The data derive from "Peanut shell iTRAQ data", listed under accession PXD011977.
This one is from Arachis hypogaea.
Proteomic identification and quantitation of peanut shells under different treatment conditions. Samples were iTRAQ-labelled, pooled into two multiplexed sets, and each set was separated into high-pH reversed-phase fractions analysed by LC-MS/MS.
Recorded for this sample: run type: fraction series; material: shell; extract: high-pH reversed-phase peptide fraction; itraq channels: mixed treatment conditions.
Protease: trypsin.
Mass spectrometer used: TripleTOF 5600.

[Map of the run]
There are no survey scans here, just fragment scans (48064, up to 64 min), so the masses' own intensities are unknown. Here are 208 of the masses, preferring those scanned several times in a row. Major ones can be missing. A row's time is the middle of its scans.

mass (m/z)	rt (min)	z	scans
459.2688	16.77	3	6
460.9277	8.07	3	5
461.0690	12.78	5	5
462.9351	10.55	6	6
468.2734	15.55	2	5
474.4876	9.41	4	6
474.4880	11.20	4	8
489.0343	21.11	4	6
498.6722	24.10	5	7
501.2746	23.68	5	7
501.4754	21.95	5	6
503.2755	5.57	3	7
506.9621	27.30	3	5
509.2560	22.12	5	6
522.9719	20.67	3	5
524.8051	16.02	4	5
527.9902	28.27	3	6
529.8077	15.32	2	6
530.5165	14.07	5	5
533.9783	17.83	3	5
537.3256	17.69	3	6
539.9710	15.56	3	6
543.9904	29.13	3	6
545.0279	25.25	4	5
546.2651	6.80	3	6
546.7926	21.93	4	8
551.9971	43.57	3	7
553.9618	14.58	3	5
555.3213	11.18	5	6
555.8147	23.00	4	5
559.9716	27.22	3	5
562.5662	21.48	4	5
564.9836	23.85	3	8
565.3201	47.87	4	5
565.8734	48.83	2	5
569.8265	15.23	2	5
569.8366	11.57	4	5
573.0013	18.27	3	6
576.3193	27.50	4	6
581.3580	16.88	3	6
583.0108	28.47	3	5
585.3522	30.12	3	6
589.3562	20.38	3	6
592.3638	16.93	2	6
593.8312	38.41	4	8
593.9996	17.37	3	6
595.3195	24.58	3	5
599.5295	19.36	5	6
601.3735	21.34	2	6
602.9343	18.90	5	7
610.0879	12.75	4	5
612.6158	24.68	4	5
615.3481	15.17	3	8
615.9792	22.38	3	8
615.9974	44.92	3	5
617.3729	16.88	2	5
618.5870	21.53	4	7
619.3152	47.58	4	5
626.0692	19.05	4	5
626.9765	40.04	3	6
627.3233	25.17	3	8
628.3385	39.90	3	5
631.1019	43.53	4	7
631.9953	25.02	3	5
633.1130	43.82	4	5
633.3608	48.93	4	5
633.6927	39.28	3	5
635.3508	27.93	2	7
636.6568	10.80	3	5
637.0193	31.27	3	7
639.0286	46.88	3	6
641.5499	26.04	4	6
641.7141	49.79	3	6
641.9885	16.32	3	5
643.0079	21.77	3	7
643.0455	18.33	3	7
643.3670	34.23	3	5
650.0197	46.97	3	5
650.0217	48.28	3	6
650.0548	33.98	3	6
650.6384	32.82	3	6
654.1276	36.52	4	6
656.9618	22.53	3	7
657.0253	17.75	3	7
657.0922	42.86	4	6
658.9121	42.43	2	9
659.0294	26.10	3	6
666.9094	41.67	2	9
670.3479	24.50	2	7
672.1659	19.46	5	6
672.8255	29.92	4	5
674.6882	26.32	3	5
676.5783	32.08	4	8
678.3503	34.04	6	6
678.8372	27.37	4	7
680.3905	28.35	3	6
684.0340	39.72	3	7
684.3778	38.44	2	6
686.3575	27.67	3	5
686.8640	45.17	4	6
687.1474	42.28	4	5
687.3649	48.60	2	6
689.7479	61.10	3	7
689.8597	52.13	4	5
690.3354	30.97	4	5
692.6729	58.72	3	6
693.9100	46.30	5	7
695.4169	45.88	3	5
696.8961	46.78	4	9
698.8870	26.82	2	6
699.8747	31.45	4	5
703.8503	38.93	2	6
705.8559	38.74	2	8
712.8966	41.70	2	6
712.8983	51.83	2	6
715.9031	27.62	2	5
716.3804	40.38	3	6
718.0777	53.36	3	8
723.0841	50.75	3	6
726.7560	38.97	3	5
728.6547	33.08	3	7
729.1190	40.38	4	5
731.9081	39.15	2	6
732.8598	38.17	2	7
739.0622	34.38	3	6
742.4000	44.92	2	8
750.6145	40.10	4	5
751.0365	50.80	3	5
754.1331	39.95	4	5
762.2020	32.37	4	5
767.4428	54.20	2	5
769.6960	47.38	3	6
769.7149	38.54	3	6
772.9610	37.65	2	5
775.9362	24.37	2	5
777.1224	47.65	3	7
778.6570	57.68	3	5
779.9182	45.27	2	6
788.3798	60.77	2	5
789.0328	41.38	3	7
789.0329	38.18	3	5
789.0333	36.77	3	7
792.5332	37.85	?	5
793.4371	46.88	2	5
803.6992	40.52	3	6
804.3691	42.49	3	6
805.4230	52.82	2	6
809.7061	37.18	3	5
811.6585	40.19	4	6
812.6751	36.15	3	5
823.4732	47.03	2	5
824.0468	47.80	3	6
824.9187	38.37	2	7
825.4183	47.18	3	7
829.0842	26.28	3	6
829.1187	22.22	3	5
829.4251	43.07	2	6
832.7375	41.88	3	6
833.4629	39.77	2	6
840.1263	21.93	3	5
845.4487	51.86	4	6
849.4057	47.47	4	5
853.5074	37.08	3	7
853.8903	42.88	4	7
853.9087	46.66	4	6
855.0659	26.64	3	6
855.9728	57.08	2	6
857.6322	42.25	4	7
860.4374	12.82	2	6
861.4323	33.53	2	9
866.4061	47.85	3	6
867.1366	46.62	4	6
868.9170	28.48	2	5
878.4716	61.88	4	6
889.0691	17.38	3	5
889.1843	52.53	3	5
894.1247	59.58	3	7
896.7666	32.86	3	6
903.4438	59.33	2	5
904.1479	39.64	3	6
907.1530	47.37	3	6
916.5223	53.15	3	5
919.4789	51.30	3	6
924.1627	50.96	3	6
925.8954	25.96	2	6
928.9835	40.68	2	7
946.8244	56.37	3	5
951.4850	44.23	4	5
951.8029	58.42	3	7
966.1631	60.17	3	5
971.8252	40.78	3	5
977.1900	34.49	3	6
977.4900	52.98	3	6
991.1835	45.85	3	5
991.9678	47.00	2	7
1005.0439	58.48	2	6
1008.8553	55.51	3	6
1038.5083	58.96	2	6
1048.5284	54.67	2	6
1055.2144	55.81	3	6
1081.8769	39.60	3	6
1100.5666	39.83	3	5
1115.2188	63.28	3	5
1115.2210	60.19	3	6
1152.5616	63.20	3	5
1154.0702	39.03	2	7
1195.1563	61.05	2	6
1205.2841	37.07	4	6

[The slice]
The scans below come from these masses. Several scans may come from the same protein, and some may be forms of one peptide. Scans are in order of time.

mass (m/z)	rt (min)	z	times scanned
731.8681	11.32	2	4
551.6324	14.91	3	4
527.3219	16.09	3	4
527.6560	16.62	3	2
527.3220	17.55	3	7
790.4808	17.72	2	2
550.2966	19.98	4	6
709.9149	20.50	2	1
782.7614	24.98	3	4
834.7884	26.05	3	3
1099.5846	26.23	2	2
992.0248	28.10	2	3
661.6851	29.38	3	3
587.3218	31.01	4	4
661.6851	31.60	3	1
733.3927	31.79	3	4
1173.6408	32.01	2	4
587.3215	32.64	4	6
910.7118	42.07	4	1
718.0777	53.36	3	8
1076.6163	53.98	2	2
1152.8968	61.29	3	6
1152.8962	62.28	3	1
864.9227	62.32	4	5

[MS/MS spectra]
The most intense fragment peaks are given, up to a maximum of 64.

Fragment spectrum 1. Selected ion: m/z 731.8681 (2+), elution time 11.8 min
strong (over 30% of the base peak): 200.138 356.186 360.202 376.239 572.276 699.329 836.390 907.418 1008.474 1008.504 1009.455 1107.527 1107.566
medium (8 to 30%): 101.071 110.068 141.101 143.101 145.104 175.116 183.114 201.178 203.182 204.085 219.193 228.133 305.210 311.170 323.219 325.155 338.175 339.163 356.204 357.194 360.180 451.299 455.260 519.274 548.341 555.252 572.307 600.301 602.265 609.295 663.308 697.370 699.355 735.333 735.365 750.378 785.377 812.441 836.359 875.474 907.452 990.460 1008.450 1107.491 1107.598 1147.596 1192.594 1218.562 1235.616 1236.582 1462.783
Labelled peaks: 360.202 y(3)+ | 1008.474 y(9)+ | 200.138 a(2)+ | 572.276 y(5)+ | 836.390 y(7)+ | 907.418 y(8)+ | 1107.527 y(10)+ | 356.186 b(3)+ | 555.252 y(5)-NH3+ | 228.133 b(2)+ | 1235.616 y(11)+ | 455.260 b(4)+ | 101.071 immonium Q | 735.333 y(6)+ | 175.116 y(1)+ | 609.295 y(11)-H2O++ | 990.460 y(9)-H2O+ | 339.163 b(3)-NH3+ | 1218.562 y(11)-NH3+
Likeliest peptide: NLQVTATYPDGQR (99%)

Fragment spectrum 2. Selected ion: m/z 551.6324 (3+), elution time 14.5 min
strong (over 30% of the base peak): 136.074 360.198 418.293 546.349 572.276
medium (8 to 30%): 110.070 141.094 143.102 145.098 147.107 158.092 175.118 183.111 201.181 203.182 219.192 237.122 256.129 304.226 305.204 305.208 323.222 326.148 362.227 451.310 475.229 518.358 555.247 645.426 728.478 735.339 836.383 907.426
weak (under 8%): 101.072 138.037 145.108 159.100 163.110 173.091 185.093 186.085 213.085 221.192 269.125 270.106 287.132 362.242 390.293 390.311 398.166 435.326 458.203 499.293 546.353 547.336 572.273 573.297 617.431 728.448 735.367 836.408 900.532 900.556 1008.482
Compared with scan 1, this peptide measures about 190.15 Da heavier. The peaks in common include scan 1's y(1)+, y(3)+, y(5)+, y(6)+, y(7)+, y(8)+ and y(9)+. Shifted by that mass: that scan's b(2)+ to 418.293 (b(1)+ here), b(3)+ to 546.353 (b(2)+ here), b(4)+ to 645.426 (b(3)+ here).
Labelled peaks: 418.293 b(1)+ | 572.276 y(5)+ | 360.198 y(3)+ | 136.074 immonium Y | 175.118 y(1)+ | 645.426 b(3)+ | 836.383 y(7)+ | 145.098 internal TA-CO | 475.229 y(4)+ | 735.339 y(6)+ | 555.247 y(5)-NH3+ | 518.358 a(2)+ | 907.426 y(8)+ | 158.092 y(1)-NH3+ | 617.431 a(3)+ | 213.085 internal PD | 186.085 internal GQ | 101.072 immonium Q | 1008.482 y(9)+ | 398.166 internal PDGQ | 270.106 internal PDG | 728.448 b(4)-H2O+ | 185.093 internal PD-CO | 173.091 internal TA | 546.353 b(2)+ | 900.556 b(6)-H2O+ | 458.203 y(4)-NH3+
Likeliest peptide: [+304.2054]-LQVTATYPDGQR (99%)

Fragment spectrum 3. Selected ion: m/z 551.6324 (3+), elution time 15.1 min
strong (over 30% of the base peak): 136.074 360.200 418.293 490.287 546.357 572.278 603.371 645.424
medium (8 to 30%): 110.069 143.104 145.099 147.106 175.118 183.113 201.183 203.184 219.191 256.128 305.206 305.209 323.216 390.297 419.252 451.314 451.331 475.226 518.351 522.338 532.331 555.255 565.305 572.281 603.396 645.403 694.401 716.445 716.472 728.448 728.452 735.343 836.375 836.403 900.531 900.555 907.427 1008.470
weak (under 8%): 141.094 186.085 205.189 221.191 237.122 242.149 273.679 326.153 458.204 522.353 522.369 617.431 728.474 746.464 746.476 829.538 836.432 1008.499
The same precursor as scan 2. Recurring here: scan 2's b(3)+, y(1)+, y(3)+, y(4)+, y(5)+, y(6)+, y(8)+ and y(9)+.
Labelled peaks: 572.278 y(5)+ | 546.357 b(2)+ | 418.293 b(1)+ | 360.200 y(3)+ | 136.074 immonium Y | 645.424 b(3)+ | 475.226 y(4)+ | 735.343 y(6)+ | 175.118 y(1)+ | 907.427 y(8)+ | 836.403 y(7)+ | 555.255 y(5)-NH3+ | 1008.470 y(9)+ | 900.555 b(6)-H2O+ | 728.452 b(4)-H2O+ | 390.297 a(1)+ | 617.431 a(3)+ | 746.476 b(4)+ | 458.204 y(4)-NH3+
Likeliest peptide: [+304.2054]-LQVTATYPDGQR (99%)

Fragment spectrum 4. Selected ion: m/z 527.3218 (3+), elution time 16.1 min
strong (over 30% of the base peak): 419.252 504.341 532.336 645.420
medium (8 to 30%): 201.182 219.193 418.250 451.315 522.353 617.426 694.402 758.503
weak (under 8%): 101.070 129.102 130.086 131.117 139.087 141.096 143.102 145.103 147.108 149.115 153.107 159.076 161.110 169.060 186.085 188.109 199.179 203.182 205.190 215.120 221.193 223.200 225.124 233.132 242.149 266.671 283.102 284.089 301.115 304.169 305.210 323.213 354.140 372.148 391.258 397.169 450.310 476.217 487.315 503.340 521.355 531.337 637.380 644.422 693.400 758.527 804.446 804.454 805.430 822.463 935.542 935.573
Labelled peaks: 419.252 b(1)+ | 532.336 b(2)+ | 645.420 b(3)+ | 504.341 a(2)+ | 694.402 y(4)+ | 451.315 y(1)+ | 522.353 y(2)+ | 758.503 b(4)+ | 617.426 a(3)+ | 305.210 cleaved tag | 391.258 a(1)+ | 805.430 y(5)-NH3+ | 822.463 y(5)+ | 637.380 y(3)+ | 242.149 internal LQ | 935.542 y(6)+ | 301.115 internal QGD | 101.070 immonium Q | 804.454 y(5)-H2O+ | 186.085 internal QG | 372.148 internal QGDA
Likeliest peptide: [+304.2054]-NLILQGDAK[+304.2054] (99%)

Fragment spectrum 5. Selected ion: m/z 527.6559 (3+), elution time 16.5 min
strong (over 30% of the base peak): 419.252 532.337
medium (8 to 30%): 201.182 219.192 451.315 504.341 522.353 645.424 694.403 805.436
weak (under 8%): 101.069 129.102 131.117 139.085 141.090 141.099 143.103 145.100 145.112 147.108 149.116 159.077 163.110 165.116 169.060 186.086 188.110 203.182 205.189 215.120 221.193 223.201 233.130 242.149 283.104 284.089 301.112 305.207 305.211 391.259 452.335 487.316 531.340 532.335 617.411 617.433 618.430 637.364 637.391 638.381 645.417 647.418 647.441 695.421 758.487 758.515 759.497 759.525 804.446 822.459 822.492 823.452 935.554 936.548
Labelled peaks: 419.252 b(1)+ | 532.337 b(2)+ | 504.341 a(2)+ | 645.424 b(3)+ | 451.315 y(1)+ | 522.353 y(2)+ | 694.403 y(4)+ | 805.436 y(5)-NH3+ | 391.259 a(1)+ | 305.211 cleaved tag | 804.446 y(5)-H2O+ | 242.149 internal LQ | 617.433 a(3)+ | 758.515 b(4)+ | 759.525 b(4)+ isotope | 637.391 y(3)+ | 301.112 internal QGD | 186.086 internal QG | 101.069 immonium Q | 822.459 y(5)+ | 935.554 y(6)+
Likeliest peptide: [+304.2054]-NLILQGDAK[+304.2054] via the M+1 peak (90%)

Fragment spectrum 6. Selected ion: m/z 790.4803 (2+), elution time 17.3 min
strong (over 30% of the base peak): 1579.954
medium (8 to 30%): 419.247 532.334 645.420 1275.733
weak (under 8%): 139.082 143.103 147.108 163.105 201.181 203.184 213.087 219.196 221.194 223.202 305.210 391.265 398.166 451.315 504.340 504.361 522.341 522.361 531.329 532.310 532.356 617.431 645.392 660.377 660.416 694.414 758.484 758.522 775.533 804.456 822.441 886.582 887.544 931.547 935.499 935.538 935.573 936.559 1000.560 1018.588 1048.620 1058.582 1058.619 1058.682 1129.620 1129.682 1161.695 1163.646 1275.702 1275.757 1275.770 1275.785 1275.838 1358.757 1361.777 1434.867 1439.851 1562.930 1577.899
Same neutral mass as scan 4, in a different charge state. Shared peaks include scan 4's b(1)+, b(2)+, b(3)+, y(1)+, y(2)+, y(4)+ and y(6)+.
Labelled peaks: 1579.954 parent+ | 419.247 b(1)+ | 645.420 b(3)+ | 532.334 b(2)+ | 522.361 y(2)+ | 1058.619 b(7)+ | 451.315 y(1)+ | 758.522 b(4)+ | 1048.620 y(7)+ | 504.340 a(2)+ | 886.582 b(5)+ | 935.538 y(6)+ | 694.414 y(4)+ | 617.431 a(3)+ | 1161.695 y(8)+ | 305.210 cleaved tag | 804.456 y(5)-H2O+ | 822.441 y(5)+ | 391.265 a(1)+
Likeliest peptide: [+304.2054]-NLILQGDAK[+304.2054] (99%)

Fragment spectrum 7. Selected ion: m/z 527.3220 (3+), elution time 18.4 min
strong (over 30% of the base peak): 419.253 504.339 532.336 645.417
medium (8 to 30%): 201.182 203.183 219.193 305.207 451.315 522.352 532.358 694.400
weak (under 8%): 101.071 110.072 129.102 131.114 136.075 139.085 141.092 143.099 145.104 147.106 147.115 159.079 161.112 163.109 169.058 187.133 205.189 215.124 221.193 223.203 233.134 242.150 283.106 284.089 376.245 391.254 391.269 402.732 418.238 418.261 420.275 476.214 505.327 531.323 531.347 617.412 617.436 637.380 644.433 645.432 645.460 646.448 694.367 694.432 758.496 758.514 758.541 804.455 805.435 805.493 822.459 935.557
Same precursor as scan 4, but 2 min later. Recurring here: scan 4's b(2)+, b(3)+, b(4)+, y(1)+, y(2)+, y(3)+, y(4)+ and y(5)+.
Labelled peaks: 419.253 b(1)+ | 532.336 b(2)+ | 645.417 b(3)+ | 504.339 a(2)+ | 451.315 y(1)+ | 522.352 y(2)+ | 694.400 y(4)+ | 758.496 b(4)+ | 242.150 internal LQ | 805.435 y(5)-NH3+ | 391.254 a(1)+ | 637.380 y(3)+ | 822.459 y(5)+ | 804.455 y(5)-H2O+ | 402.732 y(5)-H2O++ | 505.327 y(2)-NH3+ | 101.071 immonium Q
Likeliest peptide: [+304.2054]-NLILQGDAK[+304.2054] (99%)

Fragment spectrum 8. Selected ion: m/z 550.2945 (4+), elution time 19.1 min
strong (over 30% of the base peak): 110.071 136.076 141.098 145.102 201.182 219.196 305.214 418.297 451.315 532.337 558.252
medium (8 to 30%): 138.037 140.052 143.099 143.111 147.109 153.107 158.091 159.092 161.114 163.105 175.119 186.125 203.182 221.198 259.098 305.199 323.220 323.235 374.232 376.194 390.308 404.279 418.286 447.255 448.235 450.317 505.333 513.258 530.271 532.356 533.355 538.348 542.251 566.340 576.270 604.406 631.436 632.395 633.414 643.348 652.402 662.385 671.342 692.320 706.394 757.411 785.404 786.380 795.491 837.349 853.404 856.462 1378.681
Labelled peaks: 136.076 immonium Y | 451.315 y(1)+ | 558.252 b(5)+ | 785.404 b(7)+ | 538.348 y(2)+ | 643.348 a(6)+ | 652.402 y(3)+ | 671.342 b(6)+ | 706.394 y(4)-NH3+
Likeliest peptide: RDGQTLNVLVTYDANSK[+304.2054] (65%)

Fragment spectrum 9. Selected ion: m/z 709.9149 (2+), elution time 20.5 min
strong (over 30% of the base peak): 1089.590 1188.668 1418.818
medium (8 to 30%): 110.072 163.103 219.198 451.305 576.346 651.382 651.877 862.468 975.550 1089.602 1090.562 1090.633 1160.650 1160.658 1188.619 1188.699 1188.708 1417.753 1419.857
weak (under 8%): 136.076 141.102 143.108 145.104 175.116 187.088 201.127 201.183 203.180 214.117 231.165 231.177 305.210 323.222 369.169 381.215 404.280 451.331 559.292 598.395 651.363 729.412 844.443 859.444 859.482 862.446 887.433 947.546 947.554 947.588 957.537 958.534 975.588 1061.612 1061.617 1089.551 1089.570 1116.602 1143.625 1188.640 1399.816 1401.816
Labelled peaks: 1089.590 b(7)+ | 1188.668 b(8)+ | 975.550 b(6)+ | 576.346 b(2)+ | 862.468 b(5)+ | 651.382 b(9)++ | 958.534 y(9)+ | 844.443 b(5)-H2O+ | 957.537 b(6)-H2O+
Likeliest peptide: [+304.2054]-RDGQTLNVLV (99%)

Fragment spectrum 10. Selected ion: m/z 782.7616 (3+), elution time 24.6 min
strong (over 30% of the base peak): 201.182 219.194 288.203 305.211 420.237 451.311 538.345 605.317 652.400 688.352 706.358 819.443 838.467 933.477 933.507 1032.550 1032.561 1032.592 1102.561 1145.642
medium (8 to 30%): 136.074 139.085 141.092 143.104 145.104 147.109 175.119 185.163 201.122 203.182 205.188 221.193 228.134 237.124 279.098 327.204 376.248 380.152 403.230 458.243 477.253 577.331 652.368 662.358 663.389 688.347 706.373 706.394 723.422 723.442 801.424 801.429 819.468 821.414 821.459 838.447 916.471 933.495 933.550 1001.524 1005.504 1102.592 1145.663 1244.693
Labelled peaks: 605.317 b(3)+ | 1032.561 b(7)+ | 420.237 b(1)+ | 688.352 b(4)-H2O+ | 538.345 y(2)+ | 1102.561 y(7)+ | 451.311 y(1)+ | 819.443 b(5)+ | 652.400 y(3)+ | 838.467 y(5)+ | 305.211 cleaved tag | 1145.642 b(8)+ | 706.394 y(4)-NH3+ | 136.074 immonium Y | 723.422 y(4)+ | 801.429 b(5)-H2O+ | 477.253 b(2)+ | 1001.524 y(6)+ | 577.331 a(3)+ | 933.495 b(6)+ | 706.373 b(4)+ | 1244.693 b(9)+ | 279.098 internal YD | 916.471 b(6)-NH3+ | 228.134 internal LN | 201.122 internal VT | 327.204 internal LNV
Likeliest peptide: [+304.2054]-DGQTLNVLVTYDANSK[+304.2054] (99%)

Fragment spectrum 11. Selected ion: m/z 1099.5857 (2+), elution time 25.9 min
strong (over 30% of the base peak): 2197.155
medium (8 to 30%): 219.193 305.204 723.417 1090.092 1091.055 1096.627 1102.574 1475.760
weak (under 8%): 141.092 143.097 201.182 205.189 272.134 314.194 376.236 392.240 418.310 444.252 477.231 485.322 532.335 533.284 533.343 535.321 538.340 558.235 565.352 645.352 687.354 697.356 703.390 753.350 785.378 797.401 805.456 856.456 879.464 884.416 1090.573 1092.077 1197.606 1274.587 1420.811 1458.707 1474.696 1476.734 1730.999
Relative to scan 10, this peptide measures about 148.11 Da lighter. The peaks in common include scan 10's y(2)+, y(4)+ and y(7)+. Moved by the same mass: that scan's b(1)+ to 272.134 (b(2)+ here), b(6)+ to 785.378 (b(7)+ here).
Labelled peaks: 1102.574 y(7)+ | 1096.627 b(10)+ | 1091.055 parent-NH3++ | 723.417 y(4)+ | 1475.760 b(13)+ | 1090.573 parent-H2O++ | 272.134 b(2)+ | 538.340 y(2)+ | 1458.707 b(13)-NH3+ | 785.378 b(7)+
Likeliest peptide: RDGQTLNVLVTYDANSK[+304.2054] (55%)

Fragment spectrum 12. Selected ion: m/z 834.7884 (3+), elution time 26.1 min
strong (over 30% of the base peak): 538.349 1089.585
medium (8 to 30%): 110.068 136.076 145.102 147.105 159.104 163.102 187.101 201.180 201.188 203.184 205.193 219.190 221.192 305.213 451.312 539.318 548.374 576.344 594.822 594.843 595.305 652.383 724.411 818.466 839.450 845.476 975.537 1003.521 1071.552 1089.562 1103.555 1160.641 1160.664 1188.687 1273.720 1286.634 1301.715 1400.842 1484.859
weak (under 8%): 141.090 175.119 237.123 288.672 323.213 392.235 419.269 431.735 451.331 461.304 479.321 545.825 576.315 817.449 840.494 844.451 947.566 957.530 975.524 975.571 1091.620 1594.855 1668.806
Against scan 10, this peptide measures about 156.08 Da heavier. Recurring here: scan 10's y(1)+ and y(2)+. Moved by the same mass: that scan's b(5)+ to 975.537 (b(6)+ here), b(6)+ to 1089.585 (b(7)+ here), b(8)+ to 1301.715 (b(9)+ here).
Labelled peaks: 1089.585 b(7)+ | 538.349 y(2)+ | 594.843 b(8)++ | 451.312 y(1)+ | 1301.715 b(9)+ | 1160.664 a(8)+ | 975.537 b(6)+ | 136.076 immonium Y | 576.344 b(2)+ | 652.383 y(3)+ | 305.213 cleaved tag | 1188.687 b(8)+ | 1484.859 b(11)-NH3+ | 1400.842 b(10)+ | 461.304 b(1)+ | 431.735 b(5)++ | 844.451 b(5)-H2O+ | 288.672 b(2)++ | 957.530 b(6)-H2O+
Likeliest peptide: [+304.2054]-RDGQTLNVLVTYDANSK[+304.2054] (99%)

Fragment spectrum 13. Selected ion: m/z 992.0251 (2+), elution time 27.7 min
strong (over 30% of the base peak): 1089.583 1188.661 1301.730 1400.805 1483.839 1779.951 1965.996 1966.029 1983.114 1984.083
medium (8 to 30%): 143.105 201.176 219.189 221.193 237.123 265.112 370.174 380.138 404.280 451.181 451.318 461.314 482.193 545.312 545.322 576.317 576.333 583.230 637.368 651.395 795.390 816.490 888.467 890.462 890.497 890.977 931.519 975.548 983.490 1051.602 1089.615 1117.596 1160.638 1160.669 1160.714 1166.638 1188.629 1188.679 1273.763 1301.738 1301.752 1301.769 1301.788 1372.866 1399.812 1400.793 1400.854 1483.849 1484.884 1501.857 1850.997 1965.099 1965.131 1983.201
Relative to scan 12, this peptide measures about 519.31 Da lighter. The peaks in common include that scan's b(1)+, b(2)+, b(6)+, b(7)+ and b(8)+.
Labelled peaks: 1188.661 b(8)+ | 1089.583 b(7)+ | 1400.805 b(10)+ | 1779.951 b(13)+ | 576.333 b(2)+ | 1850.997 b(14)+ | 1501.857 b(11)+ | 1160.669 a(8)+ | 583.230 y(5)+ | 890.497 b(13)++ | 451.181 internal TYDA | 1301.752 b(9)+ | 975.548 b(6)+ | 482.193 y(4)+ | 1483.849 b(11)-H2O+ | 461.314 b(1)+ | 795.390 y(7)+
Likeliest peptide: [+304.2054]-RDGQTLNVLVTYDAN (99%)

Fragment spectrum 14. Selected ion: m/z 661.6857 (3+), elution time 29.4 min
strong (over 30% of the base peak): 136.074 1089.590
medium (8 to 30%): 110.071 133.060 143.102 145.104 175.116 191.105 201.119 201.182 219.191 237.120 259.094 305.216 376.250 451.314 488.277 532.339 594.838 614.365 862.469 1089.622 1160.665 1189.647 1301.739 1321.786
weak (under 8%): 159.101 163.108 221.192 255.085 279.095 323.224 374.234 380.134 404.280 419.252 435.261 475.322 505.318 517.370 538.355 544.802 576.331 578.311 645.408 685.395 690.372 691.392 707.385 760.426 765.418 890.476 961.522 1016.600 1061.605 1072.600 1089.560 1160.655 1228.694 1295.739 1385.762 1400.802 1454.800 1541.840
Same neutral mass as scan 13, at another charge, but 2 min later. The peaks in common include that scan's b(2)+, b(7)+, b(9)+ and b(10)+.
Labelled peaks: 1089.590 b(7)+ | 136.074 immonium Y | 1301.739 b(9)+ | 594.838 b(8)++ | 488.277 b(6)++ | 133.060 y(1)+ | 862.469 b(5)+ | 576.331 b(2)+ | 890.476 b(13)++ | 1400.802 b(10)+
Likeliest peptide: [+304.2054]-RDGQTLNVLVTYDAN (99%)

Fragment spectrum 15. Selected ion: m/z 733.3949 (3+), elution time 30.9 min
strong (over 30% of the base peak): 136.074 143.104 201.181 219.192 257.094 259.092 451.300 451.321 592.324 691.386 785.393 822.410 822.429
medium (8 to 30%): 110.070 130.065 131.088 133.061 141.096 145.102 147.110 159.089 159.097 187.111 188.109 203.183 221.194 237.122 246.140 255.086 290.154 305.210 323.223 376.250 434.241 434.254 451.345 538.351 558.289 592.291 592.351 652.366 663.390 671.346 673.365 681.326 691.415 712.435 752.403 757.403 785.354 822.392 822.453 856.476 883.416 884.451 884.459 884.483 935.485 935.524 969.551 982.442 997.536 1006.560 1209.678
Against scan 12, the neutral mass is about 304.18 Da lighter. The peaks in common include scan 12's y(1)+ and y(2)+. Shifted by that mass: scan 12's b(6)+ to 671.346, b(7)+ to 785.393, b(9)+ to 997.536.
Labelled peaks: 592.324 y(8)-H2O++ | 451.321 y(1)+ | 822.410 b(15)-NH3++ | 785.393 b(7)+ | 136.074 immonium Y | 997.536 b(9)+ | 935.524 y(14)++ | 538.351 y(2)+ | 671.346 b(6)+ | 969.551 a(9)+ | 884.459 b(8)+
Likeliest peptide: RDGQTLNVLVTYDANSK[+304.2054] (70%)

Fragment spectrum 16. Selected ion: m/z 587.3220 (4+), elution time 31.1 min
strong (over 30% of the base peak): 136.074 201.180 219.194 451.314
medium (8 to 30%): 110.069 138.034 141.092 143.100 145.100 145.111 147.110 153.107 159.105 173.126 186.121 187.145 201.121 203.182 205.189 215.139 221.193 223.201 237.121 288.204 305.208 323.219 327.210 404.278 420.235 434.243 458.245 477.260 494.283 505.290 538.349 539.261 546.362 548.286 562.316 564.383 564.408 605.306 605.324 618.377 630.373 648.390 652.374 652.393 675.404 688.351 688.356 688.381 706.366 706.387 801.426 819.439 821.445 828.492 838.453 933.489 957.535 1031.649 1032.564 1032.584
The same neutral mass as scan 10, in a different charge state, but 6 min later. The peaks in common include that scan's b(4)+, b(5)+, b(6)+, b(7)+, y(1)+, y(2)+, y(3)+ and y(5)+.
Labelled peaks: 451.314 y(1)+ | 136.074 immonium Y | 420.235 b(1)+ | 706.366 b(4)+ | 538.349 y(2)+ | 1032.564 b(7)+ | 933.489 b(6)+ | 819.439 b(5)+ | 605.324 b(3)+ | 838.453 y(5)+ | 477.260 b(2)+ | 688.356 b(4)-H2O+ | 652.393 y(3)+ | 801.426 b(5)-H2O+ | 821.445 y(5)-NH3+
Likeliest peptide: [+304.2054]-DGQTLNVLVTYDANSK[+304.2054] (99%)

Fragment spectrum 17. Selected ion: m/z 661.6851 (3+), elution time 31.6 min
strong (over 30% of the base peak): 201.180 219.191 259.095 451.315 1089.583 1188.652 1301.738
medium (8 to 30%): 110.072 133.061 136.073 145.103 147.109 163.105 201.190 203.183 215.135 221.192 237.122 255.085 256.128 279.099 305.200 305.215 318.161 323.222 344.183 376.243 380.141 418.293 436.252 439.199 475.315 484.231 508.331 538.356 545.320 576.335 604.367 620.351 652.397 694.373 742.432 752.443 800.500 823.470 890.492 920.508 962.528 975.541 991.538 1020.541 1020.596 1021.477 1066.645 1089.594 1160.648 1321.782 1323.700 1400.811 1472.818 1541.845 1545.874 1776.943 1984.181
The same precursor as scan 14, but 2 min later. Shared peaks include scan 14's b(2)+, b(7)+, b(9)+, b(10)+, b(13)++ and y(1)+.
Labelled peaks: 1188.652 b(8)+ | 1301.738 b(9)+ | 136.073 immonium Y | 133.061 y(1)+ | 1400.811 b(10)+ | 975.541 b(6)+ | 576.335 b(2)+ | 742.432 b(11)-H2O++ | 380.141 internal TYD | 890.492 b(13)++ | 1089.594 b(7)+
Likeliest peptide: [+304.2054]-RDGQTLNVLVTYDAN (99%)

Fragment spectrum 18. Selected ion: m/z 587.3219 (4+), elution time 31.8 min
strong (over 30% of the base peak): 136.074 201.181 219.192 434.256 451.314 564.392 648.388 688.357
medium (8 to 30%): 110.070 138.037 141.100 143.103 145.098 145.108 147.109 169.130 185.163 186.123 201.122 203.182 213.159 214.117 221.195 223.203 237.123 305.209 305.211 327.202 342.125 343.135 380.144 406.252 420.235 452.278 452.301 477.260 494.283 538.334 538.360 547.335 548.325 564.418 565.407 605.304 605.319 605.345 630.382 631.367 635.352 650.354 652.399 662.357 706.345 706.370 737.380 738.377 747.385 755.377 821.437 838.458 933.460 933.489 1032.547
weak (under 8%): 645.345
Same precursor as scan 16. The peaks in common include scan 16's b(3)+, b(4)+, b(6)+, b(7)+, y(1)+, y(2)+, y(3)+ and y(5)+.
Labelled peaks: 451.314 y(1)+ | 136.074 immonium Y | 688.357 b(4)-H2O+ | 305.211 cleaved tag | 420.235 b(1)+ | 933.489 b(6)+ | 706.370 b(4)+ | 477.260 b(2)+ | 538.360 y(2)+ | 652.399 y(3)+ | 1032.547 b(7)+ | 605.319 b(3)+ | 327.202 internal LNV | 380.144 internal TYD | 821.437 y(5)-NH3+ | 838.458 y(5)+
Likeliest peptide: [+304.2054]-DGQTLNVLVTYDANSK[+304.2054] (99%)

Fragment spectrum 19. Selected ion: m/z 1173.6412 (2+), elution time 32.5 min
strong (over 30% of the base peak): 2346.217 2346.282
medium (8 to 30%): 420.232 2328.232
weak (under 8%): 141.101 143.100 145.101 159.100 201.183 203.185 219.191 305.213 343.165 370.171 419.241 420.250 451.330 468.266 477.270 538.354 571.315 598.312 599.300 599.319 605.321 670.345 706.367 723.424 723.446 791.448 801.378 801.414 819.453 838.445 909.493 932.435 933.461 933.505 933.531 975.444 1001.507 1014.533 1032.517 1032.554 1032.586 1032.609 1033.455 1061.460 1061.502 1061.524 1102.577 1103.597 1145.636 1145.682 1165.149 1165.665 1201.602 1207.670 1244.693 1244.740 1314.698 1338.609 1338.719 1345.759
The same neutral mass as scan 10, in a different charge state, but 8 min later. Shared peaks include scan 10's b(6)+, b(7)+, b(8)+, b(9)+, y(2)+, y(4)+, y(6)+ and y(7)+.
Labelled peaks: 420.232 b(1)+ | 1145.636 b(8)+ | 723.424 y(4)+ | 1032.554 b(7)+ | 933.505 b(6)+ | 819.453 b(5)+ | 1314.698 y(9)+ | 706.367 b(4)+ | 1102.577 y(7)+ | 1244.693 b(9)+ | 1165.149 parent-NH3++ | 538.354 y(2)+ | 605.321 b(3)+ | 477.270 b(2)+ | 1001.507 y(6)+ | 305.213 cleaved tag | 791.448 a(5)+ | 1345.759 b(10)+ | 1014.533 b(7)-H2O+ | 838.445 y(5)+
Likeliest peptide: [+304.2054]-DGQTLNVLVTYDANSK[+304.2054] (99%)

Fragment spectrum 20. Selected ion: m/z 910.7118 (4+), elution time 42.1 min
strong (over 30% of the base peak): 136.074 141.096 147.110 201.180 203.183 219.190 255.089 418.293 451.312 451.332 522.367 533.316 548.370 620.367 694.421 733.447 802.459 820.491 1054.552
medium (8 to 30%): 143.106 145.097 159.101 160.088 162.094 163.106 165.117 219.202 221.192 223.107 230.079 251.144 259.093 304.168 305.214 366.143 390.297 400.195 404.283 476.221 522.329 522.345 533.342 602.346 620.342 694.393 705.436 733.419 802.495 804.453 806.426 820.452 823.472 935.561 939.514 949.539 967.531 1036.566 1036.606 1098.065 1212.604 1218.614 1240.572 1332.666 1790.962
Compared with scan 7, this peptide measures about 2059.87 Da heavier. The peaks in common include scan 7's y(1)+, y(2)+ and y(4)+.
Labelled peaks: 533.316 b(2)+ | 136.074 immonium Y | 620.367 b(3)+ | 802.459 b(5)-H2O+ | 418.293 b(1)+ | 451.312 y(1)+ | 733.447 b(4)+ | 1054.552 b(7)+ | 694.393 y(4)+ | 705.436 a(4)+ | 820.452 b(5)+ | 522.345 y(2)+ | 967.531 b(6)+ | 602.346 b(3)-H2O+ | 949.539 b(6)-H2O+ | 1036.566 b(7)-H2O+ | 804.453 y(5)-H2O+ | 390.297 a(1)+ | 1790.962 y(13)+ | 1098.065 y(16)++ | 935.561 y(6)+
Likeliest peptide: [+304.2054]-LDSLSFSYNNFEQDDERNLILQGDAK[+304.2054] (90%)

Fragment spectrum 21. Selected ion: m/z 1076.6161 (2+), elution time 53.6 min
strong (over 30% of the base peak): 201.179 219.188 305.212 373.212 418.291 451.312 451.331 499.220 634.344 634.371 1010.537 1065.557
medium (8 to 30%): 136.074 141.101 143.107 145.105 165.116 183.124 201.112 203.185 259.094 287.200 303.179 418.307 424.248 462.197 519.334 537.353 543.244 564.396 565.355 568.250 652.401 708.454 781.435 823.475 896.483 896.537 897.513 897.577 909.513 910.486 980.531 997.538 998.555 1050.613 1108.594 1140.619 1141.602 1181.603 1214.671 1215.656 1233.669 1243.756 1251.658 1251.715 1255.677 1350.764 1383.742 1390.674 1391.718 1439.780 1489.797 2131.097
Labelled peaks: 451.312 y(1)+ | 634.371 b(3)+ | 418.291 b(1)+ | 305.212 cleaved tag | 980.531 b(6)+ | 1108.594 b(7)+ | 1255.677 b(8)+ | 1243.756 y(8)+ | 564.396 y(2)+ | 781.435 b(4)+ | 519.334 b(2)+ | 897.577 y(5)+ | 909.513 b(5)+ | 462.197 internal N[+0.9840]FQA
Likeliest peptide: [+304.2054]-LTN[+0.9840]FQAQFSFVIK[+304.2054] (99%)

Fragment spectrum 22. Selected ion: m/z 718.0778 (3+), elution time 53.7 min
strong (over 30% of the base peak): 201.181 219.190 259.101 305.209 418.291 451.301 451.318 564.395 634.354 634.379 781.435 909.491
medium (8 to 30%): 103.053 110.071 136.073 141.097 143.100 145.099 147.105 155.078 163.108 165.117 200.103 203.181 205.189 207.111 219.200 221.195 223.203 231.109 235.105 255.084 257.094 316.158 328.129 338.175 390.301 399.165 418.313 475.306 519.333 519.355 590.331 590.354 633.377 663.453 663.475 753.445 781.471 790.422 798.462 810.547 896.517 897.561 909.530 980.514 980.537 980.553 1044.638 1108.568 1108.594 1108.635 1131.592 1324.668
Same neutral mass as scan 21, in a different charge state and at about the same time. The peaks in common include that scan's b(3)+, b(4)+, b(5)+, b(6)+, b(7)+, y(1)+, y(2)+ and y(5)+.
Labelled peaks: 451.318 y(1)+ | 418.291 b(1)+ | 564.395 y(2)+ | 634.379 b(3)+ | 781.435 b(4)+ | 909.491 b(5)+ | 980.537 b(6)+ | 897.561 y(5)+ | 1324.668 b(9)-H2O+ | 663.475 y(3)+ | 390.301 a(1)+ | 753.445 a(4)+ | 1044.638 y(6)+ | 810.547 y(4)+ | 1108.594 b(7)+
Likeliest peptide: [+304.2054]-LTN[+0.9840]FQAQFSFVIK[+304.2054] (98%)

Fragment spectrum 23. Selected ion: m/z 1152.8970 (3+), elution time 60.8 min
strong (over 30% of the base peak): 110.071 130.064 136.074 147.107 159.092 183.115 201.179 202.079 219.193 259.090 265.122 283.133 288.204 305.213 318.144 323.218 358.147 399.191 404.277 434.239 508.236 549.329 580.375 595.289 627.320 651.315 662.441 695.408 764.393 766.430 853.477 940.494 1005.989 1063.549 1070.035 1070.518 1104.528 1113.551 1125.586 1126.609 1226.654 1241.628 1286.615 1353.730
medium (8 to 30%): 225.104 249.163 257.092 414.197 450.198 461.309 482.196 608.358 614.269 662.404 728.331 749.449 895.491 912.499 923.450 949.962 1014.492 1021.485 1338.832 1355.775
Labelled peaks: 136.074 immonium Y | 404.277 b(1)+ | 1104.528 b(18)-H2O++ | 159.092 immonium W | 1070.035 b(17)++ | 580.375 a(3)+ | 853.477 b(6)+ | 283.133 y(2)+ | 1125.586 b(9)+ | 1005.989 b(16)++ | 940.494 b(7)+ | 766.430 b(5)+ | 1113.551 b(18)++ | 695.408 b(4)+ | 265.122 y(2)-H2O+ | 110.071 immonium H | 305.213 cleaved tag | 461.309 b(2)+ | 450.198 internal FTSN
Likeliest peptide: [+304.2054]-VGFSASSGQQYQSHELQSWSFTSNLLYT (90%)

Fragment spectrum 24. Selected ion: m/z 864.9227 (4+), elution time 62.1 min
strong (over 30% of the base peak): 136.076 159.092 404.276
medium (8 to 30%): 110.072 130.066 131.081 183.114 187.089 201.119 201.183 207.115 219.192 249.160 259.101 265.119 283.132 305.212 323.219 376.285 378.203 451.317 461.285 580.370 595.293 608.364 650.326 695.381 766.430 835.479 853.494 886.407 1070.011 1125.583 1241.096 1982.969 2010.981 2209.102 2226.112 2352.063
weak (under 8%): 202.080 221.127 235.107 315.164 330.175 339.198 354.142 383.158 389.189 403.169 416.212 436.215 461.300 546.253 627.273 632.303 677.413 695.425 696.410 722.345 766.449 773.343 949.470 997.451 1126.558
The same neutral mass as scan 23, at another charge. Shared peaks include that scan's b(1)+, b(2)+, b(9)+, b(17)++ and y(2)+.
Labelled peaks: 136.076 immonium Y | 404.276 b(1)+ | 159.092 immonium W | 283.132 y(2)+ | 608.364 b(3)+ | 305.212 cleaved tag | 2010.981 b(16)+ | 110.072 immonium H | 2226.112 b(18)+ | 1070.011 b(17)++ | 1241.096 b(20)-H2O++ | 1125.583 b(9)+ | 378.203 y(3)-H2O+ | 376.285 a(1)+ | 265.119 y(2)-H2O+ | 580.370 a(3)+ | 766.449 b(5)+ | 461.300 b(2)+ | 202.080 internal SN | 235.107 internal FS | 354.142 internal SHE | 315.164 internal SNL | 949.470 b(15)++ | 416.212 internal TSNL
Likeliest peptide: [+304.2054]-VGFSASSGQQYQSHELQSWSFTSNLLYT (90%)

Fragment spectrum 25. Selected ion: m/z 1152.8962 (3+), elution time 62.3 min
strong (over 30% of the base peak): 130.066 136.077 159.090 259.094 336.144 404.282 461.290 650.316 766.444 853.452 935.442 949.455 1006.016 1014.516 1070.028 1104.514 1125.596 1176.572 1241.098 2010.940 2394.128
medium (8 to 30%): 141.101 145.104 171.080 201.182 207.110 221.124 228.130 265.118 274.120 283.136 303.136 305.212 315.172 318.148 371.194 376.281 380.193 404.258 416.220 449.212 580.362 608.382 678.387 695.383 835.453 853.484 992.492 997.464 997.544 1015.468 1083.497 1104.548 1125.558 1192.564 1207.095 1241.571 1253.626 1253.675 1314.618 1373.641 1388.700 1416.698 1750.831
Same precursor as scan 23. The peaks in common include scan 23's b(1)+, b(5)+, b(6)+, b(9)+ and b(17)++.
Labelled peaks: 404.282 b(1)+ | 136.077 immonium Y | 766.444 b(5)+ | 1241.098 b(20)-H2O++ | 1070.028 b(17)++ | 159.090 immonium W | 949.455 b(15)++ | 2394.128 b(19)-H2O+ | 1125.596 b(9)+ | 997.544 b(8)+ | 1104.548 b(18)-H2O++ | 1750.831 b(14)-H2O+ | 265.118 y(2)-H2O+ | 305.212 cleaved tag | 1253.626 b(10)+ | 274.120 internal SW | 1241.571 b(20)-NH3++ | 997.464 b(16)-NH3++ | 608.382 b(3)+ | 835.453 b(6)-H2O+ | 1314.618 b(21)-H2O++ | 853.484 b(6)+ | 1416.698 b(11)+ | 376.281 a(1)+ | 380.193 internal HEL | 371.194 internal ELQ
Likeliest peptide: [+304.2054]-VGFSASSGQQYQSHELQSWSFTSNLLYT (90%)

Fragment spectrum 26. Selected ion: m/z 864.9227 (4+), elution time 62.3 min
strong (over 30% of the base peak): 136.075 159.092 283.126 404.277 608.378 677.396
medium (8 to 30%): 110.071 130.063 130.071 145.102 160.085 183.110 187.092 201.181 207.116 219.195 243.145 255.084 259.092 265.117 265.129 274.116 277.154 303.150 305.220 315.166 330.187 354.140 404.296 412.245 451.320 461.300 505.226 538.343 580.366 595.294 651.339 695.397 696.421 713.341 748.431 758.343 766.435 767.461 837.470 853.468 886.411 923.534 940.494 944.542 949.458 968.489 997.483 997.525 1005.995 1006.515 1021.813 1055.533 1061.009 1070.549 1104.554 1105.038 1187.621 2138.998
Same precursor as scan 24 and at about the same time. Recurring here: that scan's b(1)+, b(2)+, b(3)+, b(5)+, b(15)++ and y(2)+.
Labelled peaks: 136.075 immonium Y | 283.126 y(2)+ | 404.277 b(1)+ | 677.396 b(4)-H2O+ | 159.092 immonium W | 608.378 b(3)+ | 461.300 b(2)+ | 766.435 b(5)+ | 940.494 b(7)+ | 853.468 b(6)+ | 949.458 b(15)++ | 1105.038 b(18)-NH3++ | 274.116 internal SW | 695.397 b(4)+ | 277.154 internal LY | 315.166 internal SNL | 1005.995 b(16)++ | 1104.554 b(18)-H2O++ | 354.140 internal SHE | 997.525 b(8)+ | 997.483 b(16)-NH3++ | 265.117 y(2)-H2O+ | 748.431 b(5)-H2O+ | 580.366 a(3)+ | 1061.009 b(17)-H2O++ | 110.071 immonium H
Likeliest peptide: [+304.2054]-VGFSASSGQQYQSHELQSWSFTSNLLYT (90%)

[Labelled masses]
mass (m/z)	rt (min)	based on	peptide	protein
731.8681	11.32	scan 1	NLQVTATYPDGQR	Legume lectin domain-containing protein (A0A445BCR7)
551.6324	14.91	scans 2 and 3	[+304.2054]-LQVTATYPDGQR	Legume lectin domain-containing protein (A0A445BCR7)
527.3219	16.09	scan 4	[+304.2054]-NLILQGDAK[+304.2054]	Legume lectin domain-containing protein (A0A445BCR7)
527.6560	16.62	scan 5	[+304.2054]-NLILQGDAK[+304.2054] via the M+1 peak	Legume lectin domain-containing protein (A0A445BCR7)
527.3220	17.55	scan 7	[+304.2054]-NLILQGDAK[+304.2054]	Legume lectin domain-containing protein (A0A445BCR7)
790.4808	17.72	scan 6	[+304.2054]-NLILQGDAK[+304.2054]	Legume lectin domain-containing protein (A0A445BCR7)
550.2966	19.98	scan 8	RDGQTLNVLVTYDANSK[+304.2054] (uncertain)	Legume lectin domain-containing protein (A0A445BCR7), if the peptide is right
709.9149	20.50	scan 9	[+304.2054]-RDGQTLNVLV	Legume lectin domain-containing protein (A0A445BCR7)
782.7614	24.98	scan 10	[+304.2054]-DGQTLNVLVTYDANSK[+304.2054]	Legume lectin domain-containing protein (A0A445BCR7)
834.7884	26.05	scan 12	[+304.2054]-RDGQTLNVLVTYDANSK[+304.2054]	Legume lectin domain-containing protein (A0A445BCR7)
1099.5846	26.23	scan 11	RDGQTLNVLVTYDANSK[+304.2054] (uncertain)	Legume lectin domain-containing protein (A0A445BCR7), if the peptide is right
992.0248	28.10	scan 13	[+304.2054]-RDGQTLNVLVTYDAN	Legume lectin domain-containing protein (A0A445BCR7)
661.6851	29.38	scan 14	[+304.2054]-RDGQTLNVLVTYDAN	Legume lectin domain-containing protein (A0A445BCR7)
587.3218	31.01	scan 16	[+304.2054]-DGQTLNVLVTYDANSK[+304.2054]	Legume lectin domain-containing protein (A0A445BCR7)
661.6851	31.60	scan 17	[+304.2054]-RDGQTLNVLVTYDAN	Legume lectin domain-containing protein (A0A445BCR7)
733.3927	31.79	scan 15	RDGQTLNVLVTYDANSK[+304.2054] (uncertain)	Legume lectin domain-containing protein (A0A445BCR7), if the peptide is right
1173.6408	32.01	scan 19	[+304.2054]-DGQTLNVLVTYDANSK[+304.2054]	Legume lectin domain-containing protein (A0A445BCR7)
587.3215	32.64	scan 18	[+304.2054]-DGQTLNVLVTYDANSK[+304.2054]	Legume lectin domain-containing protein (A0A445BCR7)
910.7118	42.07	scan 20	[+304.2054]-LDSLSFSYNNFEQDDERNLILQGDAK[+304.2054]	Legume lectin domain-containing protein (A0A445BCR7)
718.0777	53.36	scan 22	[+304.2054]-LTN[+0.9840]FQAQFSFVIK[+304.2054]	Legume lectin domain-containing protein (A0A445BCR7)
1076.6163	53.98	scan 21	[+304.2054]-LTN[+0.9840]FQAQFSFVIK[+304.2054]	Legume lectin domain-containing protein (A0A445BCR7)
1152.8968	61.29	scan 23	[+304.2054]-VGFSASSGQQYQSHELQSWSFTSNLLYT	Legume lectin domain-containing protein (A0A445BCR7)
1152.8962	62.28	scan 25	[+304.2054]-VGFSASSGQQYQSHELQSWSFTSNLLYT	Legume lectin domain-containing protein (A0A445BCR7)
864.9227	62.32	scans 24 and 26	[+304.2054]-VGFSASSGQQYQSHELQSWSFTSNLLYT	Legume lectin domain-containing protein (A0A445BCR7)

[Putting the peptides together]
- Scans 1, 2, 3, 4, 5, 6, 7, 9, 10, 12, 13, 14, 16, 17, 18, 19, 20, 21, 22, 23, 24, 25 and 26: 10 peptides of Legume lectin domain-containing protein (Ahy_A09g041438, A0A445BCR7). These scans cover residues 28-53, 95-107, 194-223 and 242-269 of its 281 residues. Scans 8, 11 and 15 may belong here too.